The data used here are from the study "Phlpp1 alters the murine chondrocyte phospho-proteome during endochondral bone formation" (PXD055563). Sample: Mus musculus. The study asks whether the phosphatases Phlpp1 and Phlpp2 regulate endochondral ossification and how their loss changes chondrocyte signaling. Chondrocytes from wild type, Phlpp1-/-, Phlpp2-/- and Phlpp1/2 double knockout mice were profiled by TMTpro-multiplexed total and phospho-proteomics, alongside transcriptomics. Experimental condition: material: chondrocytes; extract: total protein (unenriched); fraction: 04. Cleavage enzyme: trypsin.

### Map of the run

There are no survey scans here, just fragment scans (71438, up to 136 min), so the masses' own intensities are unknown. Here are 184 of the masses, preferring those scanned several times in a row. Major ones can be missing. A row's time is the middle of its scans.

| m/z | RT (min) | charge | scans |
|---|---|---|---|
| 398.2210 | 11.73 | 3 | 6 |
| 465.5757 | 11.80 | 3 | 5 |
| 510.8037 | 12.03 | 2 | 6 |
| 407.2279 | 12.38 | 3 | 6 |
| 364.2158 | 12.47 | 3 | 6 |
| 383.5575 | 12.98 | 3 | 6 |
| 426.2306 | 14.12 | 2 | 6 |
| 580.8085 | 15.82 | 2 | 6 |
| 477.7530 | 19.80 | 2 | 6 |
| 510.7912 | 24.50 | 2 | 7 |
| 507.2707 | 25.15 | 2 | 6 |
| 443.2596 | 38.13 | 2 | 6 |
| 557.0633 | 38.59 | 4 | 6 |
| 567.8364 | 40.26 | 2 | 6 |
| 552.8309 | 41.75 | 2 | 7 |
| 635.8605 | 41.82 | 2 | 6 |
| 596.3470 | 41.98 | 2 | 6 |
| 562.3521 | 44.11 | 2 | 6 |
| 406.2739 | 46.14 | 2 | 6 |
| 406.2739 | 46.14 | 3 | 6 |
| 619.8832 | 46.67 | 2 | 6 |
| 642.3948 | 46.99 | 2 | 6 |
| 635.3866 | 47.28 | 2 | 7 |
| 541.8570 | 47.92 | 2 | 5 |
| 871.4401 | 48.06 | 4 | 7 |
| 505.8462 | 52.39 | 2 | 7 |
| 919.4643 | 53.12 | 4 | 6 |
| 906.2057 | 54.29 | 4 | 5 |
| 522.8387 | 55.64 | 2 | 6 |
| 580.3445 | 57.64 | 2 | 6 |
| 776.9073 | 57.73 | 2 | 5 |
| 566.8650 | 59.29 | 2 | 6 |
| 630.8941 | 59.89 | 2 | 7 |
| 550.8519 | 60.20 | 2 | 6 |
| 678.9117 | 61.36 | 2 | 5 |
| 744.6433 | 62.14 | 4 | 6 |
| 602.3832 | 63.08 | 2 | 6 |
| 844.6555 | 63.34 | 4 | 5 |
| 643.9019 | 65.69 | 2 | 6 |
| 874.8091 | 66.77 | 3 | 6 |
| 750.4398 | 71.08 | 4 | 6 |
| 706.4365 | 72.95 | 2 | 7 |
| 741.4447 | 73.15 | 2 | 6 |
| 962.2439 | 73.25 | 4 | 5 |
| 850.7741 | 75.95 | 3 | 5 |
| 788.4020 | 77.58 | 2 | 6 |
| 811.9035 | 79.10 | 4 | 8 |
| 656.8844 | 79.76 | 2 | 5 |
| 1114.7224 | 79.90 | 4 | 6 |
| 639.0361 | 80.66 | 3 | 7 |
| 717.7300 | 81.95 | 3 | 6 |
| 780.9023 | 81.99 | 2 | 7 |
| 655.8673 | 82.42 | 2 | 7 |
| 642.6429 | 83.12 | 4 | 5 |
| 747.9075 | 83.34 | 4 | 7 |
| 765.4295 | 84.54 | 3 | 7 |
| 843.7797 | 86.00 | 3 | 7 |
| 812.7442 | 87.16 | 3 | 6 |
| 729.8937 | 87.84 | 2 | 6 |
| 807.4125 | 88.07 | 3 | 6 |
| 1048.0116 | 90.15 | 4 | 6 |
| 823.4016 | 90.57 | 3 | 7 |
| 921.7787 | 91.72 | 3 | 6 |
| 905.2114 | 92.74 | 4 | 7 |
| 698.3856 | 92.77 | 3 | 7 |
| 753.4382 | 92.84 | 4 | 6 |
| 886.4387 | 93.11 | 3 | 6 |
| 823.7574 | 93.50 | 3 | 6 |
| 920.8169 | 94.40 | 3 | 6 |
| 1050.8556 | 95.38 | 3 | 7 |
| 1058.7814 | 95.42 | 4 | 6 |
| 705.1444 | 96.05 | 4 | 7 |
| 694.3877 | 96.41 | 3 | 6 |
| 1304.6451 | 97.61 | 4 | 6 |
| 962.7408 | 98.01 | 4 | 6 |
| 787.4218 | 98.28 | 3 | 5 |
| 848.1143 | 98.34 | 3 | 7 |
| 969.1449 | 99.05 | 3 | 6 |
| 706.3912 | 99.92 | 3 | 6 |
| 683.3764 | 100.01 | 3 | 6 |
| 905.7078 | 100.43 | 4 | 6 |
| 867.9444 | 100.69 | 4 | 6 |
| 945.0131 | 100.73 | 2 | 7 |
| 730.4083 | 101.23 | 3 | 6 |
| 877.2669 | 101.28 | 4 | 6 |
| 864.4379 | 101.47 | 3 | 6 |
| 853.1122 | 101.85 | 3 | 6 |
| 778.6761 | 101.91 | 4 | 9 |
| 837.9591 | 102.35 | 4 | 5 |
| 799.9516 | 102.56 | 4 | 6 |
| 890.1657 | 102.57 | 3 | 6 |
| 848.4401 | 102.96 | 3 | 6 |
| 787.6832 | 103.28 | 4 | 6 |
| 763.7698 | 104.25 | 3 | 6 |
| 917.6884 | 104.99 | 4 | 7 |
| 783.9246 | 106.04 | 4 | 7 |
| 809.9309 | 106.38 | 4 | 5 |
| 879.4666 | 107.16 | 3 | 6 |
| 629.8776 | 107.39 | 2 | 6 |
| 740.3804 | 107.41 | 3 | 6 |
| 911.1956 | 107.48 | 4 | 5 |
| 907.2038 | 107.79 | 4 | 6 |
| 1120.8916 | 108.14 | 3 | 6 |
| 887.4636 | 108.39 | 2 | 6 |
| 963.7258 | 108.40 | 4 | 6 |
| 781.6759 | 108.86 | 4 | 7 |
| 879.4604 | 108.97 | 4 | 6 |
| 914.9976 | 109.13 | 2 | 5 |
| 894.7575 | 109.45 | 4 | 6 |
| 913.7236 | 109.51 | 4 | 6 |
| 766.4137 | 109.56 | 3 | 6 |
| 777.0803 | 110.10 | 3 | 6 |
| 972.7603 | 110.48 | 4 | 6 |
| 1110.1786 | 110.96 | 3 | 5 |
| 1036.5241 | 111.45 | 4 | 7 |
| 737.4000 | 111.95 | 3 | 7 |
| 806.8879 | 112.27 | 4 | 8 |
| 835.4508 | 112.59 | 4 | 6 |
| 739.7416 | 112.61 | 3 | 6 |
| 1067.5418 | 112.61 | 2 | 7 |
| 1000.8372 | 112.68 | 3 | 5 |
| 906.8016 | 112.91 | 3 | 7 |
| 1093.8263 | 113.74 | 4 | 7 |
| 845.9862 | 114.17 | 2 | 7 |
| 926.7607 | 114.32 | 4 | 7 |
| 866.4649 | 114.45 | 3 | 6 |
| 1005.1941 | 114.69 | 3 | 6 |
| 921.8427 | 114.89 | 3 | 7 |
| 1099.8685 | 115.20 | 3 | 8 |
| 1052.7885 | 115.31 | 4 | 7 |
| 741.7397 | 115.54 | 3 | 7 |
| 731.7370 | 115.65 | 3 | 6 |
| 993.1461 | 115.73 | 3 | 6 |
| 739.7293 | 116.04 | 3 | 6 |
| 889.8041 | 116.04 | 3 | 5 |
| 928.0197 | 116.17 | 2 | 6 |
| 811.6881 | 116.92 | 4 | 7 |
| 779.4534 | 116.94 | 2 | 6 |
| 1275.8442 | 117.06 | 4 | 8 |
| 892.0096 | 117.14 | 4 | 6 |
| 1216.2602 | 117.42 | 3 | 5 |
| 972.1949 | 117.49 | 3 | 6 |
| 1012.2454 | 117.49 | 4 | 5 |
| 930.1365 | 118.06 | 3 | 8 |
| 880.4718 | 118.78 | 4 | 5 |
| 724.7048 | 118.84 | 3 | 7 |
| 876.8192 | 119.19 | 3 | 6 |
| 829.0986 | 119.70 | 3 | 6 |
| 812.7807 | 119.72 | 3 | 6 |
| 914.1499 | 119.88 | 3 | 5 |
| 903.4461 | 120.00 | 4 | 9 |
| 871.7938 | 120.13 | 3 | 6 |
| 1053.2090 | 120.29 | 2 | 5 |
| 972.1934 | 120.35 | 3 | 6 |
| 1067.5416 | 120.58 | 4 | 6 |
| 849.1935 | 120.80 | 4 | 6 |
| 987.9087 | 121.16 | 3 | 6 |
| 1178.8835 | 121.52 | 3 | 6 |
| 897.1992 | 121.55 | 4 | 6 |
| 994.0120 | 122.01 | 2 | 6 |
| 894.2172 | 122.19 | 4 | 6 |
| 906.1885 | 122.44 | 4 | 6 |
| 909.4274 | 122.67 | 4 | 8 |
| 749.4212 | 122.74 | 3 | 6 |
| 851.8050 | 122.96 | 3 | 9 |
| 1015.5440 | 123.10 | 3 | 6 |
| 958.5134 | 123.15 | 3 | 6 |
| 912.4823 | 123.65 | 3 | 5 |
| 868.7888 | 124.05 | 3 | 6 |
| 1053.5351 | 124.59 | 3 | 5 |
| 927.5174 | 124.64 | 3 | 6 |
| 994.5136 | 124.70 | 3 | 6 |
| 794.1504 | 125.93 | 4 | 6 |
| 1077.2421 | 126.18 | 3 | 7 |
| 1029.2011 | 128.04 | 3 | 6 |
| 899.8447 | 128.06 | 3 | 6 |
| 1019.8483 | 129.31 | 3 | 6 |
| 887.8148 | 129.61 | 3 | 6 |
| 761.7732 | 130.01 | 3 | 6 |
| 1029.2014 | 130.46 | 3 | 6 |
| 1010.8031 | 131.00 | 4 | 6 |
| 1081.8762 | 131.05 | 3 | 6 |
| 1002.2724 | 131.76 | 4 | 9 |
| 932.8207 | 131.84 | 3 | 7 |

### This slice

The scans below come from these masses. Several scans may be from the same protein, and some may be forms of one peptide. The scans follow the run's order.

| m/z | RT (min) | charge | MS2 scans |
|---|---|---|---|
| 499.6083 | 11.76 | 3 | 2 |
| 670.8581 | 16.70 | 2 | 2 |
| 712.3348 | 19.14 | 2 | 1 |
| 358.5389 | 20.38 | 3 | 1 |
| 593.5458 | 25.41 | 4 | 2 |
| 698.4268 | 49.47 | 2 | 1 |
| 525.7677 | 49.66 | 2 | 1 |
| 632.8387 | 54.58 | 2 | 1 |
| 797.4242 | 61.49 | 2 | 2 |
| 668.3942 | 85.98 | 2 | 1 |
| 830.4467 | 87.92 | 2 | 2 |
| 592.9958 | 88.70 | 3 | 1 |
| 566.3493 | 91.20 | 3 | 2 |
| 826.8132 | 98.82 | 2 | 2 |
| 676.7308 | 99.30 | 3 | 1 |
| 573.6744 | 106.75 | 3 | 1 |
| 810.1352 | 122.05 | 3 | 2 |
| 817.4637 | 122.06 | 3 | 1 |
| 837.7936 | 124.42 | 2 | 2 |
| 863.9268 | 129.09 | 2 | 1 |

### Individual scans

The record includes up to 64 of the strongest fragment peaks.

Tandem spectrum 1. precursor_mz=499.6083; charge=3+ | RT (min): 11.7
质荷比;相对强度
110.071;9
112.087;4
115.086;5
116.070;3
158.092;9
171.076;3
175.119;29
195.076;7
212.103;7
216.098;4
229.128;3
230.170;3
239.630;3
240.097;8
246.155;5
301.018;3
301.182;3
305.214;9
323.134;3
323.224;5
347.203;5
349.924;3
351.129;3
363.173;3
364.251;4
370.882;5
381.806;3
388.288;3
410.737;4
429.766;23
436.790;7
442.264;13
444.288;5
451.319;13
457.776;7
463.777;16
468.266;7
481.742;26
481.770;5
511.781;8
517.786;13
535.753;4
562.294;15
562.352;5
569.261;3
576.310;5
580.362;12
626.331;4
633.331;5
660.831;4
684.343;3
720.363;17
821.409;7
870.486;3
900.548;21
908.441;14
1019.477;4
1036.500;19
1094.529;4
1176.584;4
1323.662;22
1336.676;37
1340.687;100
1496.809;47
Matched peaks:
175.119: y1 +R
246.155: y2 +A
347.203: y3 +T
562.294: y5 +SQ
633.331: y6 +A
720.363: y7 +S
821.409: y8 +T
908.441: y9 +S
1036.500: y10 +Q
468.266: b6 2+
511.781: b7 2+ +S
626.331: b9 2+ +QT
158.092: y1-NH3
229.128: y2-NH3
1019.477: y10-NH3
1496.809: p
112.087: imm. R-NH3
305.214: tag ion
Call: [TMTpro]-RQSTSASQTAR, very high, 99%
From: Phospholipid-transporting ATPase VA (Atp10a, O54827)

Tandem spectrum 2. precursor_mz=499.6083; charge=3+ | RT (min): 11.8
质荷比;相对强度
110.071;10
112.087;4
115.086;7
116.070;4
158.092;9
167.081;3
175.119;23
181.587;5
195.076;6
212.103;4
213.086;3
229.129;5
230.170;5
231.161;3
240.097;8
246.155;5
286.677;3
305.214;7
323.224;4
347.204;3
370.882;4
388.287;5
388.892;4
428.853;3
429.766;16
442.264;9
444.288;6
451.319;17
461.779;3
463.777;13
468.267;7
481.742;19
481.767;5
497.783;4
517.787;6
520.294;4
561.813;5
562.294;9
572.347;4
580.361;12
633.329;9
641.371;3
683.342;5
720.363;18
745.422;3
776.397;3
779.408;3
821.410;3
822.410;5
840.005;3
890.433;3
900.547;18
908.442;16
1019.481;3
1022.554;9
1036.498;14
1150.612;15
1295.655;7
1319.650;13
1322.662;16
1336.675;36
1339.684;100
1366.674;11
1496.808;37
Same precursor as scan 1 and at about the same time. Shared peaks include scan 1's y2, y3, y5, y6, y7, y8, y9 and y10.
Matched peaks:
175.119: y1 +R
246.155: y2 +A
347.204: y3 +T
562.294: y5 +SQ
633.329: y6 +A
720.363: y7 +S
821.410: y8 +T
908.442: y9 +S
1036.498: y10 +Q
231.161: b1 2+ +[TMTpro]-R
468.267: b6 2+
1022.554: b7 +S
1150.612: b8 +Q
158.092: y1-NH3
229.129: y2-NH3
890.433: y9-H2O
1019.481: y10-NH3
572.347: b2-NH3
286.677: b2-NH3 2+
1496.808: p
112.087: imm. R-NH3
305.214: tag ion
Call: [TMTpro]-RQSTSASQTAR, very high, 99%
From: Phospholipid-transporting ATPase VA (Atp10a, O54827)

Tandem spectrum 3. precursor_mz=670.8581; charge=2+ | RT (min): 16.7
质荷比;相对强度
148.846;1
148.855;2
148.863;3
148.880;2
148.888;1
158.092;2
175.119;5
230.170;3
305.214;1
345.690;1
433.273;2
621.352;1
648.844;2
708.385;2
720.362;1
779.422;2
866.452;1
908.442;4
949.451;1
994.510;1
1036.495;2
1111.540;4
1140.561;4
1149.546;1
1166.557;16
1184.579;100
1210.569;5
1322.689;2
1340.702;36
Relative to scan 1, this peptide measures about 156.10 Da lighter. The peaks in common include scan 1's y1, y7 and y9.
Matched peaks:
175.119: y1 +R
720.362: y7
908.442: y9 +ST
433.273: b1 +[TMTpro]-Q
621.352: b3 +ST
708.385: b4 +S
779.422: b5 +A
866.452: b6 +S
994.510: b7 +Q
158.092: y1-NH3
1340.702: p
305.214: tag ion
Call: [TMTpro]-QSTSASQTAR, high, 90%
From: Phospholipid-transporting ATPase VA (Atp10a, O54827)

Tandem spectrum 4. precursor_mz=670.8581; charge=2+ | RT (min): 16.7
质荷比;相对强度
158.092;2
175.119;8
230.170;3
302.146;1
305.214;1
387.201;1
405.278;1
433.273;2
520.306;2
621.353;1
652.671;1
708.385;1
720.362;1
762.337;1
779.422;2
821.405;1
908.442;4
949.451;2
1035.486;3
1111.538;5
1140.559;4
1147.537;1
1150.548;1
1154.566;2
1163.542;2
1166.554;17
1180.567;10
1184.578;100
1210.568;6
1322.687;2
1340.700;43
The same precursor as scan 3 and at about the same time. The peaks in common include scan 3's b1, b3, b4, b5, y1, y7 and y9.
Matched peaks:
175.119: y1 +R
720.362: y7
821.405: y8 +T
908.442: y9 +S
433.273: b1 +[TMTpro]-Q
520.306: b2 +S
621.353: b3 +T
708.385: b4 +S
779.422: b5 +A
158.092: y1-NH3
405.278: a1
1340.700: p
305.214: tag ion
Call: [TMTpro]-QSTSASQTAR, high, 90%
From: Phospholipid-transporting ATPase VA (Atp10a, O54827)

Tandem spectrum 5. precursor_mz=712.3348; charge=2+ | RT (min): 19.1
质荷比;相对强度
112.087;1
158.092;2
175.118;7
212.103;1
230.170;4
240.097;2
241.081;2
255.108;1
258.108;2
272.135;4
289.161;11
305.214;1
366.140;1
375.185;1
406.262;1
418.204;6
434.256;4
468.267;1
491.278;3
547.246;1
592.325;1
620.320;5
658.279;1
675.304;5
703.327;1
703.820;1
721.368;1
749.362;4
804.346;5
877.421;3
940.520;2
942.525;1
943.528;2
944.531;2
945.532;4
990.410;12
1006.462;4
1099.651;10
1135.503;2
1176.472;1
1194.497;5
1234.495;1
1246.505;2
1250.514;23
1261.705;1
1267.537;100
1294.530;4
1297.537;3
Matched peaks:
175.118: y1 +R
289.161: y2 +N
418.204: y3 +E
547.246: y4 +E
675.304: y5 +Q
804.346: y6 +E
990.410: y8 +GE
434.256: b1 +[TMTpro]-E
491.278: b2 +G
620.320: b3 +E
749.362: b4 +E
877.421: b5 +Q
1006.462: b6 +E
1135.503: b7 +E
158.092: y1-NH3
272.135: y2-NH3
658.279: y5-NH3
406.262: a1
592.325: a3
721.368: a4
703.327: p-H2O 2+
703.820: p-NH3 2+
112.087: imm. R-NH3
305.214: tag ion
Call: [TMTpro]-EGEEQEENR, very high, 99%
From: DNA (cytosine-5)-methyltransferase 3A (Dnmt3a, O88508)

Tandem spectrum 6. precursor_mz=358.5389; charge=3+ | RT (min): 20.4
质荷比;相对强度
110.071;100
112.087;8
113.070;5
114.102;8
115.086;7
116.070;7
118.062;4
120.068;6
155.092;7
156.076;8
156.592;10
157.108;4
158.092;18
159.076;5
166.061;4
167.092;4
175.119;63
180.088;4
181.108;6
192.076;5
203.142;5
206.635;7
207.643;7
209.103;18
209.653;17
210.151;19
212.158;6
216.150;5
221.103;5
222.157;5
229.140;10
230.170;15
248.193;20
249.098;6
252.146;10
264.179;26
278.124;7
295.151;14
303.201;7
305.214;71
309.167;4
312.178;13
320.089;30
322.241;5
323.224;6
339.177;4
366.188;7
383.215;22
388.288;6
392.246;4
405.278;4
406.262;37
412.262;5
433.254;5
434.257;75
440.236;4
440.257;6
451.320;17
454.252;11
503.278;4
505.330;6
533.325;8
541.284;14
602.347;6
Matched peaks:
175.119: y1 +R
312.178: y2 +H
156.592: y2 2+
383.215: y3 +A
454.252: y4 +A
541.284: y5 +S
434.257: b1 +[TMTpro]-E
533.325: b2 +V
157.108: y1-H2O
158.092: y1-NH3
295.151: y2-NH3
366.188: y3-NH3
602.347: b3-H2O
406.262: a1
505.330: a2
159.076: int(SA)
181.108: int(AH-CO)
209.103: int(AH)
110.071: imm. H
112.087: imm. R-NH3
305.214: tag ion
Call: [TMTpro]-EVSAAHR, very high, 99%
From: DNA (cytosine-5)-methyltransferase 3A (Dnmt3a, O88508)

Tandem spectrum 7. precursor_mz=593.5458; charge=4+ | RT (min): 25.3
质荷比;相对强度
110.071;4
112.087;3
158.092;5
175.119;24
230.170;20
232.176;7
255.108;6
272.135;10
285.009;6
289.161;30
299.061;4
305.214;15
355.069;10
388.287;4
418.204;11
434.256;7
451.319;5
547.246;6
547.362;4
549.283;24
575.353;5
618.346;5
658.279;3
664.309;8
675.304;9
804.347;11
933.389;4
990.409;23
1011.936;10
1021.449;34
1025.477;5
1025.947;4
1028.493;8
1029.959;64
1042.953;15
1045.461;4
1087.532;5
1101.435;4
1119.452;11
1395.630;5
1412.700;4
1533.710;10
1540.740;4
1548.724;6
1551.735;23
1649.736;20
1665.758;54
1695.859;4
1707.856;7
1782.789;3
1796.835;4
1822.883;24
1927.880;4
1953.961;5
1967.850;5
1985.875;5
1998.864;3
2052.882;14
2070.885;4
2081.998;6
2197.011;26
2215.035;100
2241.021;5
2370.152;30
Compared with scan 5, this peptide measures about 947.50 Da heavier. Shared peaks include scan 5's b1, y1, y2, y3, y4, y5, y6 and y8. Moved by the same mass: scan 5's b6 to 1953.961 (b11 here).
Matched peaks:
175.119: y1 +R
289.161: y2 +N
418.204: y3 +E
547.246: y4 +E
675.304: y5 +Q
804.347: y6 +E
933.389: y7 +E
990.409: y8 +G
1119.452: y9 +E
1707.856: y11 +RK[TMTpro]
1822.883: y12 +D
434.256: b1 +[TMTpro]-E
549.283: b2 +D
664.309: b3 +D
1953.961: b11
158.092: y1-NH3
272.135: y2-NH3
658.279: y5-NH3
1101.435: y9-H2O
618.346: b5-NH3 2+
112.087: imm. R-NH3
305.214: tag ion
Call: [TMTpro]-EDDRK[TMTpro]EGEEQEENR, very high, 99%
From: DNA (cytosine-5)-methyltransferase 3A (Dnmt3a, O88508)

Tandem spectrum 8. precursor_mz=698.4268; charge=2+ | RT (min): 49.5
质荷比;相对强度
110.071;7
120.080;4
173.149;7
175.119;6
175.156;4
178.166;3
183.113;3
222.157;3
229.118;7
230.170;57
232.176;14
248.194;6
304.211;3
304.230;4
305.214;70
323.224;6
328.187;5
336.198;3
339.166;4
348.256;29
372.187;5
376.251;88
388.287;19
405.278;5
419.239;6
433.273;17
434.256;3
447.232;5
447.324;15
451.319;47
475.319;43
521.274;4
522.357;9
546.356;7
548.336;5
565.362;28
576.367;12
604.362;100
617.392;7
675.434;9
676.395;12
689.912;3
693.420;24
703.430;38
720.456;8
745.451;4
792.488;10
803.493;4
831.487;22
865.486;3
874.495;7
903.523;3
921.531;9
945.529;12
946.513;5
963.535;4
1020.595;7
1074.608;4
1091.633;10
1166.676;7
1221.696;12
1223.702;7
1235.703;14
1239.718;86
Matched peaks:
451.319: y1 +K[TMTpro]
565.362: y2 +N
693.420: y3 +Q
792.488: y4 +V
921.531: y5 +E
1020.595: y6 +V
376.251: b1 +[TMTpro]-A
475.319: b2 +V
604.362: b3 +E
703.430: b4 +V
831.487: b5 +Q
945.529: b6 +N
548.336: y2-NH3
676.395: y3-NH3
903.523: y5-H2O
348.256: a1
447.324: a2
576.367: a3
675.434: a4
803.493: a5
689.912: p-NH3 2+
229.118: int(VE)
328.187: int(VEV)
305.214: tag ion
Call: [TMTpro]-AVEVQNK[TMTpro], very high, 99%
From: DNA (cytosine-5)-methyltransferase 3A (Dnmt3a, O88508)

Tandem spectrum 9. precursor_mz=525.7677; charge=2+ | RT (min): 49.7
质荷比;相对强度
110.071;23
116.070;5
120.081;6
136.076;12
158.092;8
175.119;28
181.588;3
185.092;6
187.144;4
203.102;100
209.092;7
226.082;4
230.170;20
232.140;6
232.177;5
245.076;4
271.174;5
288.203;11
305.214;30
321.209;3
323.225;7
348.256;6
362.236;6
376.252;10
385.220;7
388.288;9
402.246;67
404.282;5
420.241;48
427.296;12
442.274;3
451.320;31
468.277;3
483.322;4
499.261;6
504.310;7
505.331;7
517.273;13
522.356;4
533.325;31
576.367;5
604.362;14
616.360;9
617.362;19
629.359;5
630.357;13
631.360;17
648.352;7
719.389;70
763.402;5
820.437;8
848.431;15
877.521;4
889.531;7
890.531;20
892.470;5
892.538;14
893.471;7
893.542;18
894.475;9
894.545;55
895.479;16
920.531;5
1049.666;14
Matched peaks:
203.102: y2 +PS
420.241: b1 +[TMTpro]-D
533.325: b2 +L
604.362: b3 +A
719.389: b4 +D
848.431: b5 +E
185.092: y2-H2O
505.331: a2
576.367: a3
820.437: a5
305.214: tag ion
Call: [TMTpro]-DLADEPS, low, 50%
From: Gem-associated protein 2 (Gemin2, Q9CQQ4), if the peptide is right

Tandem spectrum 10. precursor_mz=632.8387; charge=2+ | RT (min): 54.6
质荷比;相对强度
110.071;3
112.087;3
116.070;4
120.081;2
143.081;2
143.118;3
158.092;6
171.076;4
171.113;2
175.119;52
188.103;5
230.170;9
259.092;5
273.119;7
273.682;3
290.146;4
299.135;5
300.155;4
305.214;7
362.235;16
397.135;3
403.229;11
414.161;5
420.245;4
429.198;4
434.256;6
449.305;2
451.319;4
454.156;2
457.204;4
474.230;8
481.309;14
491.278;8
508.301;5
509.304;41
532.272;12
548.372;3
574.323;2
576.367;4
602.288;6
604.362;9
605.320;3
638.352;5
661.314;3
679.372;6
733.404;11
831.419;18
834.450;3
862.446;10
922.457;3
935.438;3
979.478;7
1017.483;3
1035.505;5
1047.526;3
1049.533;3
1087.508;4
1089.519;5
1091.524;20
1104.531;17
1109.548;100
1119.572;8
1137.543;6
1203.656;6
Matched peaks:
175.119: y1 +R
290.146: y2 +D
403.229: y3 +I
532.272: y4 +E
661.314: y5 +E
831.419: y7 +GI
434.256: b1 +[TMTpro]-E
491.278: b2 +G
604.362: b3 +I
733.404: b4 +E
862.446: b5 +E
158.092: y1-NH3
273.119: y2-NH3
576.367: a3
834.450: a5
300.155: int(GIE)
429.198: int(GIEE)
112.087: imm. R-NH3
305.214: tag ion
Call: [TMTpro]-EGIEEIDR, very high, 99%
From: Pre-mRNA-splicing factor 38B (Prpf38b, Q80SY5)

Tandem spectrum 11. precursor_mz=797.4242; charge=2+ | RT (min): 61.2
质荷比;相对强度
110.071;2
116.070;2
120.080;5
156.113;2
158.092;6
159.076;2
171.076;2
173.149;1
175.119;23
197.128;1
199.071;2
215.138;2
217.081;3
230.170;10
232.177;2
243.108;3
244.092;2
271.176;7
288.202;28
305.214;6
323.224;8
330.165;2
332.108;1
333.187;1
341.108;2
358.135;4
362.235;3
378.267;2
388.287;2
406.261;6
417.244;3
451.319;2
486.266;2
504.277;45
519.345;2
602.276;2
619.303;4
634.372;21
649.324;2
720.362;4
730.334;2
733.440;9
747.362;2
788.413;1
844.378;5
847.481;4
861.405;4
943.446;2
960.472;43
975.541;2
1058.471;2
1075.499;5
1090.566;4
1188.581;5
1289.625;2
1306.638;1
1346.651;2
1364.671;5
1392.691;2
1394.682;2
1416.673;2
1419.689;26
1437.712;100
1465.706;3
Matched peaks:
175.119: y1 +R
288.202: y2 +L
417.244: y3 +E
504.277: y4 +S
619.303: y5 +D
747.362: y6 +Q
861.405: y7 +N
960.472: y8 +V
1075.499: y9 +D
1188.581: y10 +L
406.261: b1 +[TMTpro]-T
519.345: b2 +L
634.372: b3 +D
733.440: b4 +V
847.481: b5 +N
975.541: b6 +Q
1090.566: b7 +D
1306.638: b9 +SE
158.092: y1-NH3
271.176: y2-NH3
486.266: y4-H2O
602.276: y5-NH3
730.334: y6-NH3
844.378: y7-NH3
943.446: y8-NH3
1058.471: y9-NH3
1289.625: b9-NH3
378.267: a1
788.413: p-H2O 2+
199.071: int(SE-H2O)
217.081: int(SE)
243.108: int(NQ)
244.092: int(QD)
330.165: int(SEL)
332.108: int(DSE)
358.135: int(NQD)
305.214: tag ion
Call: [TMTpro]-TLDVNQDSELR, very high, 99%
From: Protein S100-A13 (S100a13, P97352)

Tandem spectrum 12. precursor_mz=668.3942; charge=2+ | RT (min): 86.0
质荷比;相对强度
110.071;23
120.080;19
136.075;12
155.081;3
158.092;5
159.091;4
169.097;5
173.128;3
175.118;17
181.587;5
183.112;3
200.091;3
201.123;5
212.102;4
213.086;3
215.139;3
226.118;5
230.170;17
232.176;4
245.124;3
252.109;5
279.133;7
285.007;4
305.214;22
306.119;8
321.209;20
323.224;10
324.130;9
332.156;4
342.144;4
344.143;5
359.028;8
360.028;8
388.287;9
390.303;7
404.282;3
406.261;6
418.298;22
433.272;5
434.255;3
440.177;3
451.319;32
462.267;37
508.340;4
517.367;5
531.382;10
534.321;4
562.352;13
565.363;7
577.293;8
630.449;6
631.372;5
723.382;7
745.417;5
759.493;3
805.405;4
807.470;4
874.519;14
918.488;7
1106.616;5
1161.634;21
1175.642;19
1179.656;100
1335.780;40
Matched peaks:
175.118: y1 +R
462.267: y4 +LSS
577.293: y5 +N[Deamidated]
805.405: y7 +VE
918.488: y8 +I
418.298: b1 +[TMTpro]-L
531.382: b2 +I
630.449: b3 +V
759.493: b4 +E
874.519: b5 +N[Deamidated]
158.092: y1-NH3
245.124: y2-NH3
332.156: y3-NH3
390.303: a1
1335.780: p
344.143: int(VEN[Deamidated])
305.214: tag ion
Call: [TMTpro]-LIVEN[Deamidated]LSSR, very high, 99%
From: Serine/arginine-rich splicing factor 5 (Srsf5, O35326) (or a close relative)

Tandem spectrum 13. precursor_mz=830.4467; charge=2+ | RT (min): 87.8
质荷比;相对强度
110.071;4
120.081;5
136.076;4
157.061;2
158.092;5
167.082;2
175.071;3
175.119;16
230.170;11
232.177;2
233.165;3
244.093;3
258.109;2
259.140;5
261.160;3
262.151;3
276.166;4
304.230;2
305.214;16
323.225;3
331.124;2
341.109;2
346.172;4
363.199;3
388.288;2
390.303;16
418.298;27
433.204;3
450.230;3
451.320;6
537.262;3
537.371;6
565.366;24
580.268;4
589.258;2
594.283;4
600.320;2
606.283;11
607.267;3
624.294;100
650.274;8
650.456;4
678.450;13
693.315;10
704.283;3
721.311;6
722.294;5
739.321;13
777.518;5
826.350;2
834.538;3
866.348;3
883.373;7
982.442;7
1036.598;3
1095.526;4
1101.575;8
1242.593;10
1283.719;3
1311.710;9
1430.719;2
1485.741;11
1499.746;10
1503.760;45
Matched peaks:
175.119: y1 +R
276.166: y2 +T
363.199: y3 +S
450.230: y4 +S
537.262: y5 +S
624.294: y6 +S
739.321: y7 +N[Deamidated]
826.350: y8 +S
883.373: y9 +G
982.442: y10 +V
1095.526: y11 +I
1242.593: y12 +F
418.298: b1 +[TMTpro]-L
565.366: b2 +F
678.450: b3 +I
777.518: b4 +V
834.538: b5 +G
1036.598: b7 +SN[Deamidated]
158.092: y1-NH3
259.140: y2-NH3
346.172: y3-NH3
433.204: y4-NH3
606.283: y6-H2O
607.267: y6-NH3
721.311: y7-H2O
722.294: y7-NH3
866.348: y9-NH3
390.303: a1
537.371: a2
650.456: a3
157.061: int(SS-H2O)
175.071: int(SS)
233.165: int(FI-CO)
261.160: int(FI)
120.081: imm. F
305.214: tag ion
Call: [TMTpro]-LFIVGSN[Deamidated]SSSSTR, very high, 99%
From: Glutamate--cysteine ligase regulatory subunit (Gclm, O09172)

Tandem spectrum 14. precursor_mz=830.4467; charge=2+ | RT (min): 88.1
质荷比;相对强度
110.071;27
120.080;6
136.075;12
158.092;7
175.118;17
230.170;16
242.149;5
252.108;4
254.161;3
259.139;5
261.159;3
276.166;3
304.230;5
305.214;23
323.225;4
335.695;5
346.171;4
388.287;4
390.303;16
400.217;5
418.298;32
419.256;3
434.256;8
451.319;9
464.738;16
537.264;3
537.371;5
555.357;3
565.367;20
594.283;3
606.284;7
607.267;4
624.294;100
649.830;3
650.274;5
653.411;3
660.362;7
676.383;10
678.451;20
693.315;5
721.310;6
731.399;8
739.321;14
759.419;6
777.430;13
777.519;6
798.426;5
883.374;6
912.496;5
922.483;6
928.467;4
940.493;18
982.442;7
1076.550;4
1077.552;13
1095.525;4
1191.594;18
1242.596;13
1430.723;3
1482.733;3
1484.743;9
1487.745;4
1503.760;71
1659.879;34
Same precursor as scan 13 and at about the same time. The peaks in common include that scan's y2, y5, y6, y7, y9, y10, y11 and y12.
Matched peaks:
175.118: y1 +R
276.166: y2 +T
537.264: y5 +SSS
624.294: y6 +S
739.321: y7 +N[Deamidated]
883.374: y9 +GS
982.442: y10 +V
1095.525: y11 +I
1242.596: y12 +F
418.298: b1 +[TMTpro]-L
565.367: b2 +F
678.451: b3 +I
777.519: b4 +V
158.092: y1-NH3
259.139: y2-NH3
346.171: y3-NH3
606.284: y6-H2O
607.267: y6-NH3
721.310: y7-H2O
390.303: a1
537.371: a2
1659.879: p
261.159: int(FI)
120.080: imm. F
305.214: tag ion
Call: [TMTpro]-LFIVGSN[Deamidated]SSSSTR, very high, 99%
From: Glutamate--cysteine ligase regulatory subunit (Gclm, O09172)

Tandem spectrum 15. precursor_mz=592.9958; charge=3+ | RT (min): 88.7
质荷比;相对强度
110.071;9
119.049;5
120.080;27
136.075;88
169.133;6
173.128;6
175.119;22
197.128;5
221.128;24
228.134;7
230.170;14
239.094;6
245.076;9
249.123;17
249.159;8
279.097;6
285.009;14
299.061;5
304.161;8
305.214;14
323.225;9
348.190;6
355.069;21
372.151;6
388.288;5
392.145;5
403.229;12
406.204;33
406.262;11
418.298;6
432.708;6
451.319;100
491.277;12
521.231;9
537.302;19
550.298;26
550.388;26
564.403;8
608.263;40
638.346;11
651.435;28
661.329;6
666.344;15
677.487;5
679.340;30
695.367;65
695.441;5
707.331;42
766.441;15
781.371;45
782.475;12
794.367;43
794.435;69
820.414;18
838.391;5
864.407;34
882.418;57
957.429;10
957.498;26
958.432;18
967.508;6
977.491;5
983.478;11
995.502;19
Matched peaks:
451.319: y1 +K[TMTpro]
550.388: y2 +V
651.435: y3 +T
782.475: y4 +M
406.262: b1 +[TMTpro]-T
537.302: b2 +M
666.344: b3 +E
781.371: b4 +D
882.418: b5 +T
995.502: b6 +L
864.407: b5-H2O
977.491: b6-H2O
638.346: a3
967.508: a6
305.214: tag ion
Call: [TMTpro]-TMEDTLMTVK[TMTpro], very high, 99%
From: Arfaptin-2 (Arfip2, Q8K221)

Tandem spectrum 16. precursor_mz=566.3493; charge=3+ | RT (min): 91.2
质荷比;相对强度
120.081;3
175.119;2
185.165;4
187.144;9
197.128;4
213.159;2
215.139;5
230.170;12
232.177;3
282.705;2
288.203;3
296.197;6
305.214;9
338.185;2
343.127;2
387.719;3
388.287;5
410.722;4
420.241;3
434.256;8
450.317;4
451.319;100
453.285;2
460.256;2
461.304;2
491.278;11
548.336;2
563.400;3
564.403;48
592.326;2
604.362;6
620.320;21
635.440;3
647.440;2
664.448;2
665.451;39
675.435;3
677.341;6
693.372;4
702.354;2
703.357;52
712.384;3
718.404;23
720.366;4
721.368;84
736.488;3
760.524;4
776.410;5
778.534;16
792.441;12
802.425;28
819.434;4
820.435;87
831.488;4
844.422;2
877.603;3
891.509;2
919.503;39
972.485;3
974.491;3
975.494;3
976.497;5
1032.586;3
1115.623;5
Matched peaks:
451.319: y1 +K[TMTpro]
564.403: y2 +L
282.705: y2 2+
665.451: y3 +T
778.534: y4 +L
877.603: y5 +V
434.256: b1 +[TMTpro]-E
491.278: b2 +G
620.320: b3 +E
721.368: b4 +T
820.435: b5 +V
919.503: b6 +V
1032.586: b7 +L
647.440: y3-H2O
760.524: y4-H2O
703.357: b4-H2O
802.425: b5-H2O
1115.623: b8-H2O
592.326: a3
693.372: a4
792.441: a5
891.509: a6
185.165: int(VL-CO)
187.144: int(LT-CO)
197.128: int(LT-H2O)
213.159: int(VL)
215.139: int(LT)
305.214: tag ion
Call: [TMTpro]-EGETVVLTLK[TMTpro], very high, 99%
From: U4/U6.U5 tri-snRNP-associated protein 1 (Sart1, Q9Z315)

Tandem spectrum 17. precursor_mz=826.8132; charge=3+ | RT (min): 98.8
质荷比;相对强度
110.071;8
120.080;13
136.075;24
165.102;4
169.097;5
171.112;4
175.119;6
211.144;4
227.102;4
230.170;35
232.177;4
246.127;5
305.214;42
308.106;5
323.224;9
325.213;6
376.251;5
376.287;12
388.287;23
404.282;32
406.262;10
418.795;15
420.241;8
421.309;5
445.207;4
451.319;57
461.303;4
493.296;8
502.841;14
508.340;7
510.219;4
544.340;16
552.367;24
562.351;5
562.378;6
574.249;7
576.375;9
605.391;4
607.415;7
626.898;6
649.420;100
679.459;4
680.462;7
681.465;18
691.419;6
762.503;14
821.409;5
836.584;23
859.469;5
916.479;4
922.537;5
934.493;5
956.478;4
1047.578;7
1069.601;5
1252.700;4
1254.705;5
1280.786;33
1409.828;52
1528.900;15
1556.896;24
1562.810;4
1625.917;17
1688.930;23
Matched peaks:
451.319: y1 +K[TMTpro]
552.367: y2 +T
649.420: y3 +P
325.213: y3 2+
762.503: y4 +L
922.537: y5 +C[Carbamidomethyl]
1069.601: y6 +F
404.282: b1 +[TMTpro]-V
836.584: b2 +K[TMTpro]
418.795: b2 2+
502.841: b4 2+ +PA
576.375: b5 2+ +F
1280.786: b6 +E
1409.828: b7 +E
1556.896: b8 +F
376.287: a1
1528.900: a8
169.097: int(PA)
211.144: int(LP)
308.106: int(FC[Carbamidomethyl])
445.207: int(PAFE)
574.249: int(PAFEE)
120.080: imm. F
305.214: tag ion
Call: [TMTpro]-VK[TMTpro]PAFEEFC[Carbamidomethyl]LPTK[TMTpro], very high, 99%
From: Uridine-cytidine kinase 2 (Uck2, Q99PM9) (or a close relative)

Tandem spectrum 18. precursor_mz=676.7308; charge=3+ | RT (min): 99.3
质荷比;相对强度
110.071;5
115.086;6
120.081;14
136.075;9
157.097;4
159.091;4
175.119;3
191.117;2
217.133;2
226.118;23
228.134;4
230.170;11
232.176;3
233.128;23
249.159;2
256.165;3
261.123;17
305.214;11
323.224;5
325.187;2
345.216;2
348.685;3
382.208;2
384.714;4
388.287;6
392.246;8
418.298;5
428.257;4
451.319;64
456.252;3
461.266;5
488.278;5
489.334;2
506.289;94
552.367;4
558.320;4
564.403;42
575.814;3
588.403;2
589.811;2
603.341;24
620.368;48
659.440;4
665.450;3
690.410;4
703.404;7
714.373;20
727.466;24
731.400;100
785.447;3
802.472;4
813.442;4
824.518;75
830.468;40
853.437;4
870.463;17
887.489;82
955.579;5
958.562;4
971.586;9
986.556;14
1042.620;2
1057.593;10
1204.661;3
Matched peaks:
451.319: y1 +K[TMTpro]
564.403: y2 +I
727.466: y3 +Y
824.518: y4 +P
971.586: y5 +F
1042.620: y6 +A
392.246: b1 +[TMTpro]-S
506.289: b2 +N
603.341: b3 +P
731.400: b4 +Q
830.468: b5 +V
887.489: b6 +G
986.556: b7 +V
1057.593: b8 +A
1204.661: b9 +F
488.278: b2-H2O
714.373: b4-NH3
813.442: b5-NH3
870.463: b6-NH3
703.404: a4
802.472: a5
958.562: a7
157.097: int(VG)
226.118: int(PQ)
228.134: int(QV)
233.128: int(PY-CO)
256.165: int(VGV)
261.123: int(PY)
325.187: int(PQV)
382.208: int(PQVG)
120.081: imm. F
136.075: imm. Y
305.214: tag ion
Call: [TMTpro]-SNPQVGVAFPYIK[TMTpro], very high, 99%
From: X-ray repair cross-complementing protein 5 (Xrcc5, P27641)

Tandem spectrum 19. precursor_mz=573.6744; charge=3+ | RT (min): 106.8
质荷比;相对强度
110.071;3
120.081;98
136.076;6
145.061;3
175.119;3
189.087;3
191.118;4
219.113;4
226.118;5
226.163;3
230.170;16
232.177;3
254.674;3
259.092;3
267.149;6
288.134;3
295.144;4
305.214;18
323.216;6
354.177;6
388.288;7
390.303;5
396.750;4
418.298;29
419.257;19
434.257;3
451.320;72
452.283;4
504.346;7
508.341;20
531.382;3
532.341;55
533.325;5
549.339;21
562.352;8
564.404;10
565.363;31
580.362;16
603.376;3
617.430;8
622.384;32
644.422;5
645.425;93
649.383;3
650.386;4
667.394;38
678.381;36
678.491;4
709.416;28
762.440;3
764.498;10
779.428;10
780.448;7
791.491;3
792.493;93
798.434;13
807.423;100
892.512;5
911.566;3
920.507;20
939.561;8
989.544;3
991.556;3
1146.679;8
Matched peaks:
451.320: y1 +K[TMTpro]
226.163: y1 2+
508.341: y2 +G
254.674: y2 2+
565.363: y3 +G
622.384: y4 +G
709.416: y5 +S
780.448: y6 +A
434.257: y10 3+
419.257: b1 +[TMTpro]-N
532.341: b2 +L
645.425: b3 +L
792.493: b4 +F
939.561: b5 +F
762.440: y6-H2O
504.346: a2
617.430: a3
764.498: a4
911.566: a5
145.061: int(SG)
191.118: int(FA-CO)
219.113: int(FA)
267.149: int(FF-CO)
295.144: int(FF)
120.081: imm. F
305.214: tag ion
Call: [TMTpro]-NLLFFASGGGK[TMTpro], very high, 99%
From: BOS complex subunit NCLN (Ncln, Q8VCM8)

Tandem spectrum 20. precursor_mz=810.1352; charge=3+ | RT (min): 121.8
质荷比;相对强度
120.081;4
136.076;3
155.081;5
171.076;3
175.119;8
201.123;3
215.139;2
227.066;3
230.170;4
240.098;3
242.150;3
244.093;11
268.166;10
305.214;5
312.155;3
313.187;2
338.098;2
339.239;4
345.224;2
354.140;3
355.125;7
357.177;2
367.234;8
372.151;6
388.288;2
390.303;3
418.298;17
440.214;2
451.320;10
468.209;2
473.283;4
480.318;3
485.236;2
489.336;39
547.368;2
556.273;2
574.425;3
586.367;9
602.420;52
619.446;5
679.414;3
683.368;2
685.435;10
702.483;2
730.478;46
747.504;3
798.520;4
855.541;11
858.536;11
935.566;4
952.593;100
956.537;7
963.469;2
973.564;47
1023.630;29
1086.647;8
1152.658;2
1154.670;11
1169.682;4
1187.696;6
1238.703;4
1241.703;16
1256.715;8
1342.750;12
Matched peaks:
175.119: y1 +R
345.224: y3 +AV
473.283: y4 +Q
586.367: y5 +I
685.435: y6 +V
798.520: y7 +L
855.541: y8 +G
952.593: y9 +P
1023.630: y10 +A
1154.670: y11 +M
1241.703: y12 +S
1342.750: y13 +T
418.298: b1 +[TMTpro]-L
489.336: b2 +A
602.420: b3 +L
730.478: b4 +Q
858.536: b5 +Q
973.564: b6 +D
1086.647: b7 +L
1187.696: b8 +T
935.566: y9-NH3
956.537: b6-NH3
1169.682: b8-H2O
1256.715: b9-H2O
390.303: a1
574.425: a3
702.483: a4
155.081: int(PG)
215.139: int(LT)
242.150: int(LQ)
244.093: int(QD)
268.166: int(PGL)
313.187: int(ALQ)
357.177: int(QDL)
367.234: int(PGLV)
372.151: int(QQD)
480.318: int(PGLVI)
485.236: int(LQQD)
305.214: tag ion
Call: [TMTpro]-LALQQDLTSMAPGLVIQAVR, very high, 99%
From: Erlin-2 (Erlin2, Q8BFZ9)

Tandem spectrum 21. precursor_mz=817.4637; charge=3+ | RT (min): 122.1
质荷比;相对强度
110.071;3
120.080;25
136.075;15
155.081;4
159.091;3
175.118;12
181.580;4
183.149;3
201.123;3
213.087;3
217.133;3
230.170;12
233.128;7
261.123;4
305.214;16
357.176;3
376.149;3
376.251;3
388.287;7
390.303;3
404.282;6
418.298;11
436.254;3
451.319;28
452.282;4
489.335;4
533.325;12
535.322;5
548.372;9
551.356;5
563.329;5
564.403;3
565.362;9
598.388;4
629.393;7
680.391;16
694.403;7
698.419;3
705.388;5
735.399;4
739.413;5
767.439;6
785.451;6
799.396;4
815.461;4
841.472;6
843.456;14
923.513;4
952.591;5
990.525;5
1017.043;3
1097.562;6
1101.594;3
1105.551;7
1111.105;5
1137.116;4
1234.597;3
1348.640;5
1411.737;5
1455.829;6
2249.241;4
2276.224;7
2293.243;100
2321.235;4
Matched peaks:
175.118: y1 +R
952.591: y9
1455.829: y14
1017.043: y19 2+
418.298: b1 +[TMTpro]-L
489.335: b2 +A
390.303: a1
305.214: tag ion
Call: [TMTpro]-LALQQDLTSMAPGLVIQAVR and a sodium ion in place of a proton (+21.982 Da), position not fixed by the fragments, very low, 30%
From: Erlin-2 (Erlin2, Q8BFZ9), if the peptide is right

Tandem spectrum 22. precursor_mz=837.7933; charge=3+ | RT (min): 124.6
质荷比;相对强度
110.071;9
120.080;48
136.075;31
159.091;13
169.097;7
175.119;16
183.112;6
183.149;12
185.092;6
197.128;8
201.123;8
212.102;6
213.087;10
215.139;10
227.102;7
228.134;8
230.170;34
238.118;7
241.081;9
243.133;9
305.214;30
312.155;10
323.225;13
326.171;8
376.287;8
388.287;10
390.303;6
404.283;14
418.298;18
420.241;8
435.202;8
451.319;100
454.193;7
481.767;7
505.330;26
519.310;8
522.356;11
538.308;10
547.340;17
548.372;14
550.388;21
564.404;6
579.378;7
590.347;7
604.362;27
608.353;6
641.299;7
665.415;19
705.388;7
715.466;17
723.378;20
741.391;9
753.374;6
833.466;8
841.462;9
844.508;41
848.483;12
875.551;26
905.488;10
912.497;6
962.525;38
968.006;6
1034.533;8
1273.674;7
Matched peaks:
451.319: y1 +K[TMTpro]
550.388: y2 +V
665.415: y3 +D
875.551: y5 +PI
418.298: b1 +[TMTpro]-L
547.340: b2 +E
604.362: b3 +G
848.483: b5 +PF
962.525: b6 +N
1273.674: b9-H2O
390.303: a1
326.171: int(DPI)
120.080: imm. F
305.214: tag ion
Call: [TMTpro]-LEGPFNIESVMDPIDVK[TMTpro], very high, 99%
From: Glypican-6 (Gpc6, Q9R087) (or a close relative)

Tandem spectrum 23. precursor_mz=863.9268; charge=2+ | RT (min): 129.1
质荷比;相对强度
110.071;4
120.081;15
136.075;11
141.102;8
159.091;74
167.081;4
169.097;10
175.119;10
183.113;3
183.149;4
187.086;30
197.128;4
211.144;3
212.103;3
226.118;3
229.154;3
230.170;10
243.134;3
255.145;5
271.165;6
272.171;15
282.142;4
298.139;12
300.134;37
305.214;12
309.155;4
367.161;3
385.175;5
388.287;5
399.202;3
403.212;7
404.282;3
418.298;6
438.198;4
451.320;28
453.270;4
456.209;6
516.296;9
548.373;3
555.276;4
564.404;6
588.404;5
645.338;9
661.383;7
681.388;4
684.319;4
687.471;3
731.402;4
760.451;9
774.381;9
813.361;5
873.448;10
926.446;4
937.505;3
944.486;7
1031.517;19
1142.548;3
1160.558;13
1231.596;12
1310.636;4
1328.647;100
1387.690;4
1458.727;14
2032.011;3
Matched peaks:
175.119: y1 +R
272.171: y2 +P
403.212: y3 +M
516.296: y4 +L
645.338: y5 +E
774.381: y6 +E
873.448: y7 +V
944.486: y8 +A
1031.517: y9 +S
1160.558: y10 +E
1231.596: y11 +A
1328.647: y12 +P
300.134: b2 +[Acetyl]-AW
399.202: b3 +V
255.145: y2-NH3
1142.548: y10-H2O
1310.636: y12-H2O
141.102: int(PA-CO)
169.097: int(PA)
197.128: int(VP)
243.134: int(EL)
298.139: int(PAE)
456.209: int(PAESA)
555.276: int(PAESAV)
159.091: imm. W
Call: [Acetyl]-AWVPAESAVEELMPR, very high, 99%
From: Gem-associated protein 2 (Gemin2, Q9CQQ4)

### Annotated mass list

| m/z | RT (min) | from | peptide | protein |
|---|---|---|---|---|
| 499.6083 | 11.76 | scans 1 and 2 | [TMTpro]-RQSTSASQTAR | Atp10a |
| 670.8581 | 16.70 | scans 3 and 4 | [TMTpro]-QSTSASQTAR | Atp10a |
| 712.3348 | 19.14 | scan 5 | [TMTpro]-EGEEQEENR | Dnmt3a |
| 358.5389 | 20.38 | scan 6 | [TMTpro]-EVSAAHR | Dnmt3a |
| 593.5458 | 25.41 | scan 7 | [TMTpro]-EDDRK[TMTpro]EGEEQEENR | Dnmt3a |
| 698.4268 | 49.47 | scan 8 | [TMTpro]-AVEVQNK[TMTpro] | Dnmt3a |
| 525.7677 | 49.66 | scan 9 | [TMTpro]-DLADEPS (only a guess) | Gemin2, if the peptide is right |
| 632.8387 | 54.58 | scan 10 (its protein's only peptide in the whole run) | [TMTpro]-EGIEEIDR | Prpf38b (rests on one peptide) |
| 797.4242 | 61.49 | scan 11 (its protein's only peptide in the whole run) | [TMTpro]-TLDVNQDSELR | S100a13 (rests on one peptide) |
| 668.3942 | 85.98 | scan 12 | [TMTpro]-LIVEN[Deamidated]LSSR | Srsf5 (or a close relative) |
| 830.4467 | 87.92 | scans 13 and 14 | [TMTpro]-LFIVGSN[Deamidated]SSSSTR | Gclm |
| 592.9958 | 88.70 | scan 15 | [TMTpro]-TMEDTLMTVK[TMTpro] | Arfip2 |
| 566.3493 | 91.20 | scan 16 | [TMTpro]-EGETVVLTLK[TMTpro] | Sart1 |
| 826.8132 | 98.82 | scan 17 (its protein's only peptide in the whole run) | [TMTpro]-VK[TMTpro]PAFEEFC[Carbamidomethyl]LPTK[TMTpro] | Uck2 (or a close relative) (rests on one peptide) |
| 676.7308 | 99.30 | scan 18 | [TMTpro]-SNPQVGVAFPYIK[TMTpro] | Xrcc5 |
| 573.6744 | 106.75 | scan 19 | [TMTpro]-NLLFFASGGGK[TMTpro] | Ncln |
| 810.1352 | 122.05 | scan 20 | [TMTpro]-LALQQDLTSMAPGLVIQAVR | Erlin2 |
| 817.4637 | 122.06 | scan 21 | [TMTpro]-LALQQDLTSMAPGLVIQAVR, carrying a sodium ion in place of a proton (+21.982 Da) at an undetermined site (only a guess) | Erlin2, if the peptide is right |
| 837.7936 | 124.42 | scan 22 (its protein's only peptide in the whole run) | [TMTpro]-LEGPFNIESVMDPIDVK[TMTpro] | Gpc6 (or a close relative) (rests on one peptide) |
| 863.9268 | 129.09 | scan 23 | [Acetyl]-AWVPAESAVEELMPR | Gemin2 |

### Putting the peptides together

- Scans 1, 2, 3 and 4: 2 peptides of Phospholipid-transporting ATPase VA (Atp10a, O54827). These scans cover residues 1431-1441 of its 1508 residues.
- Scans 5, 6, 7 and 8: 4 peptides of DNA (cytosine-5)-methyltransferase 3A (Dnmt3a, O88508). These scans cover residues 17-30, 394-400 and 780-786 of its 908 residues.